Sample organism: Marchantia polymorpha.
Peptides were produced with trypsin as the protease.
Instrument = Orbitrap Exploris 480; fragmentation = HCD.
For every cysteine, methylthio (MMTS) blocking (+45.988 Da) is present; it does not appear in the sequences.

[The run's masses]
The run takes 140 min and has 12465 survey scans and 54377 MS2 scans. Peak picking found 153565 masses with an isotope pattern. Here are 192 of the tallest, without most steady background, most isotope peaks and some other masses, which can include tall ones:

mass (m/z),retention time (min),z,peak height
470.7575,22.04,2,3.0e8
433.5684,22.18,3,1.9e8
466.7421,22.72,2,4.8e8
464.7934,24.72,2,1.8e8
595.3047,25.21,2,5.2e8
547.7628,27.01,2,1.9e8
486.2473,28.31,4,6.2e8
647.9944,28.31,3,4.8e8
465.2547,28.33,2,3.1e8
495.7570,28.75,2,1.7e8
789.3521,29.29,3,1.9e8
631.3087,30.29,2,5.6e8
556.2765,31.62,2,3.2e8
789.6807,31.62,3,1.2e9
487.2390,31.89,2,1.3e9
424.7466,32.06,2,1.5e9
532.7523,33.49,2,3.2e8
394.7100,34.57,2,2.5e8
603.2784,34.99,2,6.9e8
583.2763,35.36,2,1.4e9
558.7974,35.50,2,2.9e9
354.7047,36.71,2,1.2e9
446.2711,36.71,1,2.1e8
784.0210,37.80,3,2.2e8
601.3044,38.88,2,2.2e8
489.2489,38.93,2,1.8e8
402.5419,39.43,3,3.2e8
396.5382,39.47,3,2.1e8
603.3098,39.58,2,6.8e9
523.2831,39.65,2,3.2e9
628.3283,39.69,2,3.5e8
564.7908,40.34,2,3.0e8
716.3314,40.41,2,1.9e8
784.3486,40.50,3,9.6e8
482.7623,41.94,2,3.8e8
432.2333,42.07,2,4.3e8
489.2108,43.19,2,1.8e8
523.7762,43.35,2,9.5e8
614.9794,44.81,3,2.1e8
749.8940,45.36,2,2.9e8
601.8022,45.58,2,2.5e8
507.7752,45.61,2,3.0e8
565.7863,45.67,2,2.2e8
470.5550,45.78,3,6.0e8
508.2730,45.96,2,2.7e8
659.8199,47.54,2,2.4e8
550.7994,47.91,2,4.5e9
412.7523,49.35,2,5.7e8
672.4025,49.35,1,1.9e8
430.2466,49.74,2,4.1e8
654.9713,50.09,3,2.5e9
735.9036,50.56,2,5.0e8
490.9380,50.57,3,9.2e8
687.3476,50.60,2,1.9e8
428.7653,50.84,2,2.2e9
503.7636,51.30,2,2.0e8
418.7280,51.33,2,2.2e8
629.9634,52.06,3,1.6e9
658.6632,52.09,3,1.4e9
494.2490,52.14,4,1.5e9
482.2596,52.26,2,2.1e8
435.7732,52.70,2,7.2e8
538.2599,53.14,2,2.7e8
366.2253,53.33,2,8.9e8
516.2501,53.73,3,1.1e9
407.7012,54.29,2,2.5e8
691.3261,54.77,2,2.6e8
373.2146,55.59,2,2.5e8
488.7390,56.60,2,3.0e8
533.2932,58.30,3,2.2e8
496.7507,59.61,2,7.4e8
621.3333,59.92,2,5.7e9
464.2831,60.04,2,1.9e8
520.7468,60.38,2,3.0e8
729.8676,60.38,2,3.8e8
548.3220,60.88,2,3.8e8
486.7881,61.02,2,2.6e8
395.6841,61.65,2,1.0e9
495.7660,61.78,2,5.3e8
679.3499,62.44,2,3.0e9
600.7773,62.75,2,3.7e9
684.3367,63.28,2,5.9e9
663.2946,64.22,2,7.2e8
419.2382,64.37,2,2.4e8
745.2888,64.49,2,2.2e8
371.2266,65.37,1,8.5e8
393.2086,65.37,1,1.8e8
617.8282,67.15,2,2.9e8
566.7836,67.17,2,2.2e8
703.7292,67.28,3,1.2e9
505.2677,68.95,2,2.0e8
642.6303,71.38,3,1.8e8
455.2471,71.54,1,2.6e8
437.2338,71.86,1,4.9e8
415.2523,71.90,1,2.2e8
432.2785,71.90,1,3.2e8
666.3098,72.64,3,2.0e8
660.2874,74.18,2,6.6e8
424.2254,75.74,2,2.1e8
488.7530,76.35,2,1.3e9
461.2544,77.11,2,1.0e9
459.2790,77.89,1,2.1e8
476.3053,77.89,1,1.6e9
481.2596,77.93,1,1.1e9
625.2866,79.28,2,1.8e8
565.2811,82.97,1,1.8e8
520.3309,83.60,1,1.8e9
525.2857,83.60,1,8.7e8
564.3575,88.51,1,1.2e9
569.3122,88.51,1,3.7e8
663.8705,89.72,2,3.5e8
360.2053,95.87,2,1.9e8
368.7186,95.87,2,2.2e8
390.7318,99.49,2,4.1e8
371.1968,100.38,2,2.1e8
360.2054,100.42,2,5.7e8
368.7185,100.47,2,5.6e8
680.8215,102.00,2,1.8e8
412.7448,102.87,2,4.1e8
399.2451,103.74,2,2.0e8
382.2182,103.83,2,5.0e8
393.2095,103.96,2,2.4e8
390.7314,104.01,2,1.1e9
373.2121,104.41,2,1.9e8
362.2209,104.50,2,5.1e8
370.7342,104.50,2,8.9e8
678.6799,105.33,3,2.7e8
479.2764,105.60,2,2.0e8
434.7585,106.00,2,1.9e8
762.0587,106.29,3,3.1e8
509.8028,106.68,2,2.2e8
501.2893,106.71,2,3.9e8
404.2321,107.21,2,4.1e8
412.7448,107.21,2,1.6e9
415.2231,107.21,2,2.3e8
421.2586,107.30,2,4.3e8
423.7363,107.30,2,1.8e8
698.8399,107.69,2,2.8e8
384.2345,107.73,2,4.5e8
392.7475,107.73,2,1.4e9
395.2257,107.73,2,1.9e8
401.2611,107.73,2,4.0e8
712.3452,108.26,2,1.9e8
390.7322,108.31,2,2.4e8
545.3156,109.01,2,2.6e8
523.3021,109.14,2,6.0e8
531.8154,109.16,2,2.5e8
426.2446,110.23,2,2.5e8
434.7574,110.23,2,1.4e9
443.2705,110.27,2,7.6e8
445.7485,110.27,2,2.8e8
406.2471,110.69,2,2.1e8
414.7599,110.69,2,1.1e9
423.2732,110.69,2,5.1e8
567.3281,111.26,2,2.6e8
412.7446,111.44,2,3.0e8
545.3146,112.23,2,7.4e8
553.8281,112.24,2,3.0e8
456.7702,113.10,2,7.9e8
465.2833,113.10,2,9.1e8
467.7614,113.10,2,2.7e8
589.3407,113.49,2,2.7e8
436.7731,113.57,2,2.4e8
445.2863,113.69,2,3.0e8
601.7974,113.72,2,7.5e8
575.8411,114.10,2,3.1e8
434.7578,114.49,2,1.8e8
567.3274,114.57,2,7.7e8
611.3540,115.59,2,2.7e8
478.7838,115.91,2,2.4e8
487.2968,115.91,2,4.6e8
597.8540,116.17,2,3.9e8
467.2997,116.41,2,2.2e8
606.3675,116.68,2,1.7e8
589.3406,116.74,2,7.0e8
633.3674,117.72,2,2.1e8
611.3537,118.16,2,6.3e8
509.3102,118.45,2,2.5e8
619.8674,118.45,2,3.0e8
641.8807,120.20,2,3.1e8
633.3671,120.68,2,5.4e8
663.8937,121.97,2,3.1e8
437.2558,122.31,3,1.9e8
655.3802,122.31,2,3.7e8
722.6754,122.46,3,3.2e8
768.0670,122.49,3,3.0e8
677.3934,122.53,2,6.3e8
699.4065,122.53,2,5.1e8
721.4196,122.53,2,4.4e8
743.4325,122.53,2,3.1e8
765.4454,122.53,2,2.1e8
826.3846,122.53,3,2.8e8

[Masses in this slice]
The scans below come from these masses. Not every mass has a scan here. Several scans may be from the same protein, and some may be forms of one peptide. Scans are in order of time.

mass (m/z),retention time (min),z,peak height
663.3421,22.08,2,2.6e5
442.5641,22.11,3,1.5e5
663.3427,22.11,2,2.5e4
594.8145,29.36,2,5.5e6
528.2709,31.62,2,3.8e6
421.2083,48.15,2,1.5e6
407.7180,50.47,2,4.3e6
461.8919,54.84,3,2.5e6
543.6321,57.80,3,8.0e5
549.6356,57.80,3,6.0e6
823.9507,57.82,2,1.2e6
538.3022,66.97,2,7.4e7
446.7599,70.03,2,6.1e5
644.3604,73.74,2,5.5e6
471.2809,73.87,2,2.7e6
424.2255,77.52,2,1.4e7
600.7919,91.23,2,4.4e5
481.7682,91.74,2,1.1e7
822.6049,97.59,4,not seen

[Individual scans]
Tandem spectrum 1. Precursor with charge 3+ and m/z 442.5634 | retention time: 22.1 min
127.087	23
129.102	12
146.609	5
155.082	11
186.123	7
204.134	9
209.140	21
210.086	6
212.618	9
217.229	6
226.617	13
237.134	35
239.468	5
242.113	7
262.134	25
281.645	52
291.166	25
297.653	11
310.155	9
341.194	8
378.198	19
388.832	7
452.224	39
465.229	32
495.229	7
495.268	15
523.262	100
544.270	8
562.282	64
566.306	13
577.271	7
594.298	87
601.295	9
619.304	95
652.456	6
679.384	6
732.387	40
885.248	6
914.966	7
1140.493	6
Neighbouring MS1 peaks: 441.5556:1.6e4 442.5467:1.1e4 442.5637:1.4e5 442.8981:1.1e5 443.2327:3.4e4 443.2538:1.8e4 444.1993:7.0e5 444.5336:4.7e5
Suggested sequence: HVSQAALGPSSSGK
Conf.: 99%
Protein: C2H2-type domain-containing protein (Mp_5g10240, A0AAF6BGV3)
What each peak is: internal-GP-CO at 127.087 | y1-H2O at 129.102 | internal-GP at 155.082 | y2-H2O at 186.123 | y2 at 204.134 | a2 at 209.140 | b4^2 at 226.617 | b2 at 237.134 | internal-GPS at 242.113 | b5^2 at 262.134 | y6^2 at 281.645 | y3 at 291.166 | b6^2 at 297.653 | y7^2 at 310.155 | y4 at 378.198 | b4 at 452.224 | y5 at 465.229 | a5 at 495.268 | b5 at 523.262 | y6-H2O at 544.270 | y6 at 562.282 | a6 at 566.306 | b6-NH3 at 577.271 | b6 at 594.298 | y7-H2O at 601.295 | y7 at 619.304 | y8 at 732.387

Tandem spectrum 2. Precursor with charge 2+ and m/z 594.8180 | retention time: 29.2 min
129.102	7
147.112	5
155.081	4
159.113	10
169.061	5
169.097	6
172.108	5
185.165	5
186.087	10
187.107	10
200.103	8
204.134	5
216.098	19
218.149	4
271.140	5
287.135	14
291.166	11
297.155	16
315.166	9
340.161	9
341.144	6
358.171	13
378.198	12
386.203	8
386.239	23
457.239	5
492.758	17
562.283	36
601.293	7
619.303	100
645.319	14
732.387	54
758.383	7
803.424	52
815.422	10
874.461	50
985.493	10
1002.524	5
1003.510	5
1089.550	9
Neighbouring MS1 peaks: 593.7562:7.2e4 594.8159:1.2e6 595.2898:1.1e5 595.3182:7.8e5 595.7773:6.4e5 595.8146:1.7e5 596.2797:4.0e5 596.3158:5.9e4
Compared with scan 1, this peptide measures about 137.05 Da lighter. Recurring here: scan 1's y2, y3, y4, y6, y7 and y8. Shifted by that mass: scan 1's b6 to 457.239 (b5 here).
Suggested sequence: VSQAALGPSSSGK
Conf.: 90%
Protein: C2H2-type domain-containing protein (Mp_5g10240, A0AAF6BGV3)
What each peak is: y1-H2O at 129.102 | y1 at 147.112 | internal-GP at 155.081 | a2 at 159.113 | b2-H2O at 169.097 | internal-QA-CO at 172.108 | b2 at 187.107 | internal-QA at 200.103 | y2 at 204.134 | internal-SQ at 216.098 | internal-QAA at 271.140 | internal-SQA at 287.135 | y3 at 291.166 | b3-H2O at 297.155 | b3 at 315.166 | internal-SQAA at 358.171 | y4 at 378.198 | b4 at 386.203 | b5 at 457.239 | y11-H2O^2 at 492.758 | y6 at 562.283 | y7-H2O at 601.293 | y7 at 619.303 | y8 at 732.387 | y9 at 803.424 | y10 at 874.461 | b11 at 985.493 | y11 at 1002.524 | y12 at 1089.550

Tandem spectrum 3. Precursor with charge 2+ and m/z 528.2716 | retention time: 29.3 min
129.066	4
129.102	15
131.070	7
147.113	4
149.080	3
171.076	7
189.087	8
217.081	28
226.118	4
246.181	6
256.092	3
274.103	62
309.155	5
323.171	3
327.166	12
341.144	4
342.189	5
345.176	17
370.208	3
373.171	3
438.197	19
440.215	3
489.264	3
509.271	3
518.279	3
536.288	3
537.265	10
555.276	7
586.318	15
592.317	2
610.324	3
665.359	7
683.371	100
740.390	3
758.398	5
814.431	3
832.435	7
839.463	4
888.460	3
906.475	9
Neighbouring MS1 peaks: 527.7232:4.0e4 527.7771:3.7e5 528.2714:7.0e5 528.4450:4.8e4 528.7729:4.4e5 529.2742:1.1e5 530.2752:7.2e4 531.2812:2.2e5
Suggested sequence: TDGVPPQDVK
Conf.: 99%
Protein: Uncharacterized protein (Mp_3g19350, A0AAF6B2I9)
What each peak is: y1-H2O at 129.102 | y1 at 147.113 | a2 at 189.087 | b2 at 217.081 | internal-PQ at 226.118 | y2 at 246.181 | b3-H2O at 256.092 | b3 at 274.103 | internal-PPQ at 323.171 | internal-PQD at 341.144 | y6^2 at 342.189 | a4 at 345.176 | b4 at 373.171 | internal-PPQD at 438.197 | internal-PQDV at 440.215 | y4 at 489.264 | internal-PPQDV at 537.265 | y5 at 586.318 | y6-H2O at 665.359 | y6 at 683.371 | y8 at 839.463

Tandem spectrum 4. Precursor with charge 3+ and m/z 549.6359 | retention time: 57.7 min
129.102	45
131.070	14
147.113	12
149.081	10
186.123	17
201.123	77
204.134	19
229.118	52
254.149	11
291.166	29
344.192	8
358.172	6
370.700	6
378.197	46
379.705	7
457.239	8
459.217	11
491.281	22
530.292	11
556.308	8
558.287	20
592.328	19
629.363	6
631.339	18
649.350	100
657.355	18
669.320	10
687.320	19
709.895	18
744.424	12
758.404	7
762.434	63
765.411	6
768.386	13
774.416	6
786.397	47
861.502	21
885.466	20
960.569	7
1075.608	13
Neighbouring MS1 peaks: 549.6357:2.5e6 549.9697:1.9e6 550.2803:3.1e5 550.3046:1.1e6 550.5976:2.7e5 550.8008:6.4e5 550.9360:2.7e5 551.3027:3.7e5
Suggested sequence: VETGGKDVVLGTLSSGK
Conf.: 99%
Protein: C2H2-type domain-containing protein (Mp_5g10240, A0AAF6BGV3)
What each peak is: y1-H2O at 129.102 | y1 at 147.113 | y2-H2O at 186.123 | a2 at 201.123 | y2 at 204.134 | b2 at 229.118 | y3 at 291.166 | internal-TGGK at 344.192 | internal-GGKD at 358.172 | y4 at 378.197 | y5 at 491.281 | y6 at 592.328 | y7-H2O at 631.339 | y7 at 649.350 | b7-H2O at 669.320 | y15^2 at 709.895 | y8-H2O at 744.424 | a8 at 758.404 | y8 at 762.434 | y16-H2O^2 at 765.411 | b8-H2O at 768.386 | y16^2 at 774.416 | b8 at 786.397 | y9 at 861.502 | b9 at 885.466 | y10 at 960.569

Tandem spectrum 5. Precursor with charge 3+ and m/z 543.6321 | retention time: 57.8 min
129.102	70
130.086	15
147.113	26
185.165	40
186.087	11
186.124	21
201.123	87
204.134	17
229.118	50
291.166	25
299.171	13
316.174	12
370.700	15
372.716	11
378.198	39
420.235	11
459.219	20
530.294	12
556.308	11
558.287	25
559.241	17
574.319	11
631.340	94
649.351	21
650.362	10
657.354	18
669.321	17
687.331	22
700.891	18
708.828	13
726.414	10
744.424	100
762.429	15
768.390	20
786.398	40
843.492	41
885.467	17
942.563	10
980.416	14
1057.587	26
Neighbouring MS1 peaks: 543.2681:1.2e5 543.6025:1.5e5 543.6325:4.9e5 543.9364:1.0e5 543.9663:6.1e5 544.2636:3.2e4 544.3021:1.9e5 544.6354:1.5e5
Compared with scan 4, the neutral mass is about 18.01 Da lighter. The peaks in common include scan 4's b2, b8, b9, y1, y2, y3 and y4. Shifted by that mass: that scan's y6 to 574.319, y7 to 631.340, y8 to 744.424, y9 to 843.492, y10 to 942.563.
Suggested sequence: VETGGKDVVLGT(-18.01)LSSGK
Conf.: 85%
Protein: C2H2-type domain-containing protein (Mp_5g10240, A0AAF6BGV3)
What each peak is: y1-H2O at 129.102 | y1-NH3 at 130.086 | y1 at 147.113 | y2-H2O at 186.124 | a2 at 201.123 | y2 at 204.134 | b2 at 229.118 | y3 at 291.166 | y7^2 at 316.174 | y8^2 at 372.716 | y4 at 378.198 | y6-H2O at 556.308 | y6 at 574.319 | y7 at 631.340 | y14^2 at 650.362 | b7-H2O at 669.321 | b7 at 687.331 | y15^2 at 700.891 | y8-H2O at 726.414 | y8 at 744.424 | b8-H2O at 768.390 | b8 at 786.398 | y9 at 843.492 | b9 at 885.467 | y10 at 942.563 | y11 at 1057.587

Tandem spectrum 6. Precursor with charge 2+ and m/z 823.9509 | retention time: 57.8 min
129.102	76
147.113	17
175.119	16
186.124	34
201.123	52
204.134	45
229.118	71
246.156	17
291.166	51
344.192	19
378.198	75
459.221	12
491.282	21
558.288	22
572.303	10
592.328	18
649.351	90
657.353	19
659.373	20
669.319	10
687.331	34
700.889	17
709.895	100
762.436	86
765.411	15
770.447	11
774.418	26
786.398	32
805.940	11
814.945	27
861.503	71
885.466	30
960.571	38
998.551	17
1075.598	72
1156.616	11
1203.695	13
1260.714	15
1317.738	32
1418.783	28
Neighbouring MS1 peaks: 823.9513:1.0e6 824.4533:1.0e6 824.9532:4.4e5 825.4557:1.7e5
Same neutral mass as scan 4, in a different charge state and at about the same time. Shared peaks include that scan's y5, y6, y7, y8, y9, y10, y15^2 and y16^2.
Suggested sequence: VETGGKDVVLGTLSSGK
Conf.: 99%
Protein: C2H2-type domain-containing protein (Mp_5g10240, A0AAF6BGV3)
What each peak is: y1-H2O at 129.102 | y1 at 147.113 | y2-H2O at 186.124 | a2 at 201.123 | y2 at 204.134 | b2 at 229.118 | y3 at 291.166 | internal-TGGK at 344.192 | y4 at 378.198 | y5 at 491.282 | b6 at 572.303 | y6 at 592.328 | y7 at 649.351 | y14^2 at 659.373 | b7-H2O at 669.319 | b7 at 687.331 | y15-H2O^2 at 700.889 | y15^2 at 709.895 | y8 at 762.436 | y16-H2O^2 at 765.411 | y16^2 at 774.418 | b8 at 786.398 | parent-H2O^2 at 814.945 | y9 at 861.503 | b9 at 885.466 | y10 at 960.571 | b10 at 998.551 | y11 at 1075.598 | b12 at 1156.616 | y12 at 1203.695 | y13 at 1260.714 | y14 at 1317.738 | y15 at 1418.783

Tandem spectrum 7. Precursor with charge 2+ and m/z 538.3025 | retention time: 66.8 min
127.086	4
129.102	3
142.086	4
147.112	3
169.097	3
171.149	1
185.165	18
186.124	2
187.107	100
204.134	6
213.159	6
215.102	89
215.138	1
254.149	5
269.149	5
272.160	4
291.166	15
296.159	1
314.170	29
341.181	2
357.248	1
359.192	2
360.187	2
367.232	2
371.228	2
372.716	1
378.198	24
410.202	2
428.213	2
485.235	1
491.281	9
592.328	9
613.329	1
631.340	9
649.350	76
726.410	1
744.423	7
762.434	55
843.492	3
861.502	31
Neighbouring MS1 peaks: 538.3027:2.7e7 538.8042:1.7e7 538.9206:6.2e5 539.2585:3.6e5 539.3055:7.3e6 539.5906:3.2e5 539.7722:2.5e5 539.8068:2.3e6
Compared with scan 4, the neutral mass is about 571.30 Da lighter. The peaks in common include scan 4's y2, y3, y4, y5, y6, y7, y8 and y9. Shifted by that mass: that scan's b8 to 215.102 (b2 here), b9 to 314.170 (b3 here).
Suggested sequence: DVVLGTLSSGK
Conf.: 99%
Protein: C2H2-type domain-containing protein (Mp_5g10240, A0AAF6BGV3)
What each peak is: y1-H2O at 129.102 | y1 at 147.112 | internal-VL-CO at 185.165 | y2-H2O at 186.124 | a2 at 187.107 | y2 at 204.134 | internal-VL at 213.159 | b2 at 215.102 | internal-TL at 215.138 | internal-LGT-H2O at 254.149 | internal-LGT at 272.160 | y3 at 291.166 | b3-H2O at 296.159 | b3 at 314.170 | internal-GTLS at 359.192 | y4-H2O at 360.187 | internal-VLGT at 371.228 | y8-H2O^2 at 372.716 | y4 at 378.198 | y5 at 491.281 | y6 at 592.328 | y7-H2O at 631.340 | y7 at 649.350 | y8-H2O at 744.423 | y8 at 762.434 | y9-H2O at 843.492 | y9 at 861.502

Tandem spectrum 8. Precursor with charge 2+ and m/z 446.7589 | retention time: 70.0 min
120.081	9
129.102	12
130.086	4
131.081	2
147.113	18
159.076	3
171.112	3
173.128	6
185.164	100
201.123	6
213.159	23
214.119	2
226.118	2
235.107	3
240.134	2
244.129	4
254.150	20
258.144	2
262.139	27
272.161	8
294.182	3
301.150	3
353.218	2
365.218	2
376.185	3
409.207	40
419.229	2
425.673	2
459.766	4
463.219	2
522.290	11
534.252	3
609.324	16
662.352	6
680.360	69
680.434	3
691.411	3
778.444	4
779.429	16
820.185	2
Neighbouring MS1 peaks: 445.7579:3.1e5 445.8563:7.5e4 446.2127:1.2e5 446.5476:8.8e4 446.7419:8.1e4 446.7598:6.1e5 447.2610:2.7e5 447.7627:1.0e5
Suggested sequence: LVASIFDK
Conf.: 99%
Protein: Uncharacterized protein (Mp_3g19350, A0AAF6B2I9)
What each peak is: Imm-F at 120.081 | y1-H2O at 129.102 | y1-NH3 at 130.086 | internal-AS-CO at 131.081 | y1 at 147.113 | internal-AS at 159.076 | internal-VA at 171.112 | internal-SI-CO at 173.128 | a2 at 185.164 | internal-SI at 201.123 | b2 at 213.159 | internal-VAS-H2O at 240.134 | y2-H2O at 244.129 | internal-ASI-H2O at 254.150 | internal-VAS at 258.144 | y2 at 262.139 | internal-ASI at 272.161 | b4-H2O at 353.218 | internal-IFD at 376.185 | y3 at 409.207 | internal-ASIF at 419.229 | internal-SIFD at 463.219 | y4 at 522.290 | y5 at 609.324 | y6-H2O at 662.352 | y6 at 680.360 | y7 at 779.429

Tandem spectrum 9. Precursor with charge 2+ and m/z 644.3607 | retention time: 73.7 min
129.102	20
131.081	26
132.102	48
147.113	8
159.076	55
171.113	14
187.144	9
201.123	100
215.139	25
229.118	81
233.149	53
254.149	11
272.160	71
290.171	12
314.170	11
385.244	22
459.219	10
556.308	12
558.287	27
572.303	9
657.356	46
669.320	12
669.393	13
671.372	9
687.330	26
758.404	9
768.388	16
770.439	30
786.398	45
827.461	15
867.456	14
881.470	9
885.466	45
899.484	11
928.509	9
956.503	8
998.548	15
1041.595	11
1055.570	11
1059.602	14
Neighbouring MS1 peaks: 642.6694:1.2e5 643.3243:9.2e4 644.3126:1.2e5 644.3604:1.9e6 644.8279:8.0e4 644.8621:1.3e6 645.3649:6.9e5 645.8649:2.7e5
Against scan 4, this peptide measures about 359.18 Da lighter. Shared peaks include that scan's b2, b8 and b9. Shifted by that mass: scan 4's y5 to 132.102 (y1 here), y6 to 233.149 (y2 here), y7 to 290.171 (y3 here).
Suggested sequence: VETGGKDVVLGTL
Conf.: 99%
Protein: C2H2-type domain-containing protein (Mp_5g10240, A0AAF6BGV3)
What each peak is: internal-TG-CO at 131.081 | y1 at 132.102 | internal-TG at 159.076 | internal-LG at 171.113 | a2 at 201.123 | y2-H2O at 215.139 | b2 at 229.118 | y2 at 233.149 | y3-H2O at 272.160 | y3 at 290.171 | internal-DVV at 314.170 | y4-H2O at 385.244 | b6 at 572.303 | b7-H2O at 669.320 | b7 at 687.330 | a8 at 758.404 | b8-H2O at 768.388 | b8 at 786.398 | b9-H2O at 867.456 | b9 at 885.466 | b10 at 998.548 | y11-H2O at 1041.595 | b11 at 1055.570 | y11 at 1059.602

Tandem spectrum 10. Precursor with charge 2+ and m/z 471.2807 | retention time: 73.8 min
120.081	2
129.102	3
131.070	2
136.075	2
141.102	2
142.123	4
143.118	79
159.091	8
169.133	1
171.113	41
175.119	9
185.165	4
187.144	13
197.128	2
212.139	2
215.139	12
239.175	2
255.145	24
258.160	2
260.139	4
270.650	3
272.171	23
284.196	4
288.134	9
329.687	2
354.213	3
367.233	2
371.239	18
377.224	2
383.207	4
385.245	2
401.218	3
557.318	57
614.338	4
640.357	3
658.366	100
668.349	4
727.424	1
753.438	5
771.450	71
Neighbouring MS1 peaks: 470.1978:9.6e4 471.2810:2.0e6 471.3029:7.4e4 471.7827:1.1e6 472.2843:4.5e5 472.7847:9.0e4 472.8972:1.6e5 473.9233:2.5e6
Suggested sequence: AVITWVPR
Conf.: 99%
Protein: Uncharacterized protein (Mp_3g19350, A0AAF6B2I9)
What each peak is: a2 at 143.118 | Imm-W at 159.091 | internal-VP-CO at 169.133 | b2 at 171.113 | y1 at 175.119 | internal-IT-CO at 187.144 | internal-VP at 197.128 | internal-IT at 215.139 | y2-NH3 at 255.145 | internal-TW-CO at 260.139 | y4-NH3^2 at 270.650 | y2 at 272.171 | b3 at 284.196 | internal-TW at 288.134 | y5^2 at 329.687 | y3-NH3 at 354.213 | b4-H2O at 367.233 | y3 at 371.239 | y6-H2O^2 at 377.224 | internal-WVP at 383.207 | b4 at 385.245 | internal-ITW at 401.218 | y4 at 557.318 | y5-H2O at 640.357 | y5 at 658.366 | y6-H2O at 753.438 | y6 at 771.450

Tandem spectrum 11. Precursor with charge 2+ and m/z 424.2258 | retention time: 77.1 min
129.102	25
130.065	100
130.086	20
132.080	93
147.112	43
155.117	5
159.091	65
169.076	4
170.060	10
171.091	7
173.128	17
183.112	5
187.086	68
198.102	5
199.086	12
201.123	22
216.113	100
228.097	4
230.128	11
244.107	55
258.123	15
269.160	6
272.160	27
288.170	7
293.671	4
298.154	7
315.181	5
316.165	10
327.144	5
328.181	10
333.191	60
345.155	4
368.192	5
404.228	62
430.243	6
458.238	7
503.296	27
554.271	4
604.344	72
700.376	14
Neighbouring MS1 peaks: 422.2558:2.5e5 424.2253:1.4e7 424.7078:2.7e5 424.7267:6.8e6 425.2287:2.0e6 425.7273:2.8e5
Suggested sequence: unknown

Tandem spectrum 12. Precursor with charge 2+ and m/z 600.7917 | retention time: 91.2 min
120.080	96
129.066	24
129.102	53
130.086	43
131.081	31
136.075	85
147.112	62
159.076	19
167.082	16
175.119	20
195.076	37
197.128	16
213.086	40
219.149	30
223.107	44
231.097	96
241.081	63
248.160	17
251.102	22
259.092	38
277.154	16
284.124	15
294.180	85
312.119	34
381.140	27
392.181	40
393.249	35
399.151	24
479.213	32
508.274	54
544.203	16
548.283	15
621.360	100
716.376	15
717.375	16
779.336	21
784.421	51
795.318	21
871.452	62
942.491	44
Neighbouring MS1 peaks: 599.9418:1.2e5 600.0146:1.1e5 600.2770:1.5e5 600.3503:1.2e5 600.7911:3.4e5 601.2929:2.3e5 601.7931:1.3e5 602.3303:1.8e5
Suggested sequence: EEASYLDVFK
Conf.: 99%
Protein: tRNA (guanine(9)-N(1))-methyltransferase (AXG93_1962s1330, A0A176WGK1)
What each peak is: Imm-F at 120.080 | y1-H2O at 129.102 | y1-NH3 at 130.086 | internal-AS-CO at 131.081 | Imm-Y at 136.075 | y1 at 147.112 | internal-AS at 159.076 | internal-SY-CO at 223.107 | a2 at 231.097 | b2-H2O at 241.081 | internal-SY at 251.102 | b2 at 259.092 | y2-NH3 at 277.154 | y2 at 294.180 | b3-H2O at 312.119 | internal-YLD at 392.181 | y3 at 393.249 | b4-H2O at 399.151 | internal-SYLD at 479.213 | y4 at 508.274 | y5 at 621.360 | y6 at 784.421 | y7 at 871.452 | y8 at 942.491

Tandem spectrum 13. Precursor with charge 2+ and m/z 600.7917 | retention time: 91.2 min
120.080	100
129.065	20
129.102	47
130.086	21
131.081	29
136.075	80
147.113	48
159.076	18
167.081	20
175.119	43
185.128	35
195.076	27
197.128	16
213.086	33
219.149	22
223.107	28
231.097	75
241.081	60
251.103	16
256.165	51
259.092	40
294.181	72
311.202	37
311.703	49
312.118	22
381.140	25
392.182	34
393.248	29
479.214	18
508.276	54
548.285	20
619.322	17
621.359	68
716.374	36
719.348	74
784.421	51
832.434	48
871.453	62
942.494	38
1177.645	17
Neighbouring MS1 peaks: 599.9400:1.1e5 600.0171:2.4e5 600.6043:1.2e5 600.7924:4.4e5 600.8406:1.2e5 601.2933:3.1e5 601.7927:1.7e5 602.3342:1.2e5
Same precursor as scan 12 and at about the same time. The peaks in common include that scan's y1, y2, y3, y4, y5, y6, y7 and y8.
Suggested sequence: EEASYLDVFK
Conf.: 99%
Protein: tRNA (guanine(9)-N(1))-methyltransferase (AXG93_1962s1330, A0A176WGK1)
What each peak is: Imm-F at 120.080 | y1-H2O at 129.102 | y1-NH3 at 130.086 | internal-AS-CO at 131.081 | Imm-Y at 136.075 | y1 at 147.113 | internal-AS at 159.076 | internal-SY-CO at 223.107 | a2 at 231.097 | b2-H2O at 241.081 | internal-SY at 251.103 | b2 at 259.092 | y2 at 294.181 | b3-H2O at 312.118 | internal-YLD at 392.182 | y3 at 393.248 | internal-SYLD at 479.214 | y4 at 508.276 | y5 at 621.359 | y6 at 784.421 | y7 at 871.453 | y8 at 942.494

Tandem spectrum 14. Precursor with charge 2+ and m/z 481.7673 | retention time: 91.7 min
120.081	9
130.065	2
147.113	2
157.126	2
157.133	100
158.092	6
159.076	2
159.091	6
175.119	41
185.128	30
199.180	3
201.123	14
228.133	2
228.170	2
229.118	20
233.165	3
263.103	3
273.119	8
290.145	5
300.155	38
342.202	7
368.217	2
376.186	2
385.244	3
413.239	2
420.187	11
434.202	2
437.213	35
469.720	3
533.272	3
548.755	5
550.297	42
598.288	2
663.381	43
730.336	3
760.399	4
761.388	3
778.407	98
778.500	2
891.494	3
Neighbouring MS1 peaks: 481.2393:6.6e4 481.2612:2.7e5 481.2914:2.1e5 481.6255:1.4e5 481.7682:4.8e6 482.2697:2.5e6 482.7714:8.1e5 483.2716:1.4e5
Suggested sequence: ALDLIFDR
Conf.: 99%
Protein: C2H2-type domain-containing protein (Mp_5g10240, A0AAF6BGV3)
What each peak is: Imm-F at 120.081 | a2 at 157.133 | y1-NH3 at 158.092 | y1 at 175.119 | b2 at 185.128 | internal-LD-CO at 201.123 | internal-LD at 229.118 | internal-FD at 263.103 | y2-NH3 at 273.119 | y2 at 290.145 | b3 at 300.155 | internal-LDL at 342.202 | internal-IFD at 376.186 | a4 at 385.244 | b4 at 413.239 | y3-NH3 at 420.187 | y3 at 437.213 | y4-NH3 at 533.272 | y4 at 550.297 | y5 at 663.381 | y6-H2O at 760.399 | y6-NH3 at 761.388 | y6 at 778.407 | y7 at 891.494

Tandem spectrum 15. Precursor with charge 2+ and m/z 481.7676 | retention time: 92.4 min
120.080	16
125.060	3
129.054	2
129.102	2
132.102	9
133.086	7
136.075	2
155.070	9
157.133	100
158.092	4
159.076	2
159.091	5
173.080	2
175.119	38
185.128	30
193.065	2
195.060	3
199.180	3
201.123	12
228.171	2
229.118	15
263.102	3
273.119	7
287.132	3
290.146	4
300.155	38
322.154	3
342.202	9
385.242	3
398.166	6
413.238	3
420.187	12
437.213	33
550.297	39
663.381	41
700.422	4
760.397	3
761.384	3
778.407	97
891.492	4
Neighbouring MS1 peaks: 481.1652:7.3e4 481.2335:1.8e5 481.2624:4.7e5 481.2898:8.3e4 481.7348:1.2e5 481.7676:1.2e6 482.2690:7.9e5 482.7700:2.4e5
The same precursor as scan 14. Recurring here: scan 14's b4, y1, y2, y3, y4, y5, y6 and y7.
Suggested sequence: ALDLIFDR
Conf.: 99%
Protein: C2H2-type domain-containing protein (Mp_5g10240, A0AAF6BGV3)
What each peak is: Imm-F at 120.080 | a2 at 157.133 | y1-NH3 at 158.092 | y1 at 175.119 | b2 at 185.128 | internal-LD-CO at 201.123 | internal-LD at 229.118 | internal-FD at 263.102 | y2-NH3 at 273.119 | y2 at 290.146 | b3 at 300.155 | internal-LDL at 342.202 | a4 at 385.242 | b4 at 413.238 | y3-NH3 at 420.187 | y3 at 437.213 | y4 at 550.297 | y5 at 663.381 | y6-H2O at 760.397 | y6-NH3 at 761.384 | y6 at 778.407 | y7 at 891.492

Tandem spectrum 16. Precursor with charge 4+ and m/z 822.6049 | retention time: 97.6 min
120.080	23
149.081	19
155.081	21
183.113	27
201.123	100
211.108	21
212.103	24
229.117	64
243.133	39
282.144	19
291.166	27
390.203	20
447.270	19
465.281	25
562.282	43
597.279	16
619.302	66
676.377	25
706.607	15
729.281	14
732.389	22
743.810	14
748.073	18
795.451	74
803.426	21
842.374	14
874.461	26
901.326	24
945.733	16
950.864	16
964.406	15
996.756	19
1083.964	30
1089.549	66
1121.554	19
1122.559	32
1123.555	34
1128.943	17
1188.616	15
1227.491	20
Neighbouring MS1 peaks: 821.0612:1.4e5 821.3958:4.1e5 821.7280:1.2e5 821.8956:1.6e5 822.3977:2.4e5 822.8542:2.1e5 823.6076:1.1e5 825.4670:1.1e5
Compared with scan 1, this peptide measures about 1961.72 Da heavier. Shared peaks include that scan's y3, y6, y7 and y8.
Suggested sequence: EVAPGGPQVCHPGDEMYCHVSQAALGPSSSGK
Conf.: 90%
Protein: C2H2-type domain-containing protein (Mp_5g10240, A0AAF6BGV3)
What each peak is: internal-PG at 155.081 | a2 at 201.123 | b2-H2O at 211.108 | internal-PGG at 212.103 | b2 at 229.117 | b3-H2O at 282.144 | y3 at 291.166 | y6 at 562.282 | y7 at 619.302 | y8 at 732.389 | y9 at 803.426 | y10 at 874.461 | y28^3 at 964.406 | y29^3 at 996.756 | y21^2 at 1083.964 | y12 at 1089.549 | y13 at 1188.616

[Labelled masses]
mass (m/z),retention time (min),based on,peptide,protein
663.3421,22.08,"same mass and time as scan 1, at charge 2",HVSQAALGPSSSGK,C2H2-type domain-containing protein (A0AAF6BGV3)
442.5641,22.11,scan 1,HVSQAALGPSSSGK,C2H2-type domain-containing protein (A0AAF6BGV3)
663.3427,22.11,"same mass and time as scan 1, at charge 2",HVSQAALGPSSSGK,C2H2-type domain-containing protein (A0AAF6BGV3)
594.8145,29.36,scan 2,VSQAALGPSSSGK,C2H2-type domain-containing protein (A0AAF6BGV3)
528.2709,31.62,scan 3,TDGVPPQDVK,Uncharacterized protein (A0AAF6B2I9)
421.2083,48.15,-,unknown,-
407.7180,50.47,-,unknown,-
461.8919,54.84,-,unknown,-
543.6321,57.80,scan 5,VETGGKDVVLGT(-18.01)LSSGK,C2H2-type domain-containing protein (A0AAF6BGV3)
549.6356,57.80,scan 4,VETGGKDVVLGTLSSGK,C2H2-type domain-containing protein (A0AAF6BGV3)
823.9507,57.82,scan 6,VETGGKDVVLGTLSSGK,C2H2-type domain-containing protein (A0AAF6BGV3)
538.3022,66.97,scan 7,DVVLGTLSSGK,C2H2-type domain-containing protein (A0AAF6BGV3)
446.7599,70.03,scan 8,LVASIFDK,Uncharacterized protein (A0AAF6B2I9)
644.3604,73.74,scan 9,VETGGKDVVLGTL,C2H2-type domain-containing protein (A0AAF6BGV3)
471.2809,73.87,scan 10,AVITWVPR,Uncharacterized protein (A0AAF6B2I9)
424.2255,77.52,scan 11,unknown,-
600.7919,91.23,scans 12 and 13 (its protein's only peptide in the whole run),EEASYLDVFK,tRNA (guanine(9)-N(1))-methyltransferase (A0A176WGK1) (rests on one peptide)
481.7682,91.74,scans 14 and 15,ALDLIFDR,C2H2-type domain-containing protein (A0AAF6BGV3)
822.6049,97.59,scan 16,EVAPGGPQVCHPGDEMYCHVSQAALGPSSSGK,C2H2-type domain-containing protein (A0AAF6BGV3)

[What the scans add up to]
- Scans 1, 2, 4, 5, 6, 7, 9, 14, 15 and 16: 7 peptides of C2H2-type domain-containing protein (Mp_5g10240, A0AAF6BGV3). These scans cover residues 7-38, 46-62 and 67-74 of its 381 residues.
- Scans 3, 8 and 10: 3 peptides of Uncharacterized protein (Mp_3g19350, A0AAF6B2I9). These scans cover residues 9-18, 2830-2837 and 3102-3109 of its 3118 residues.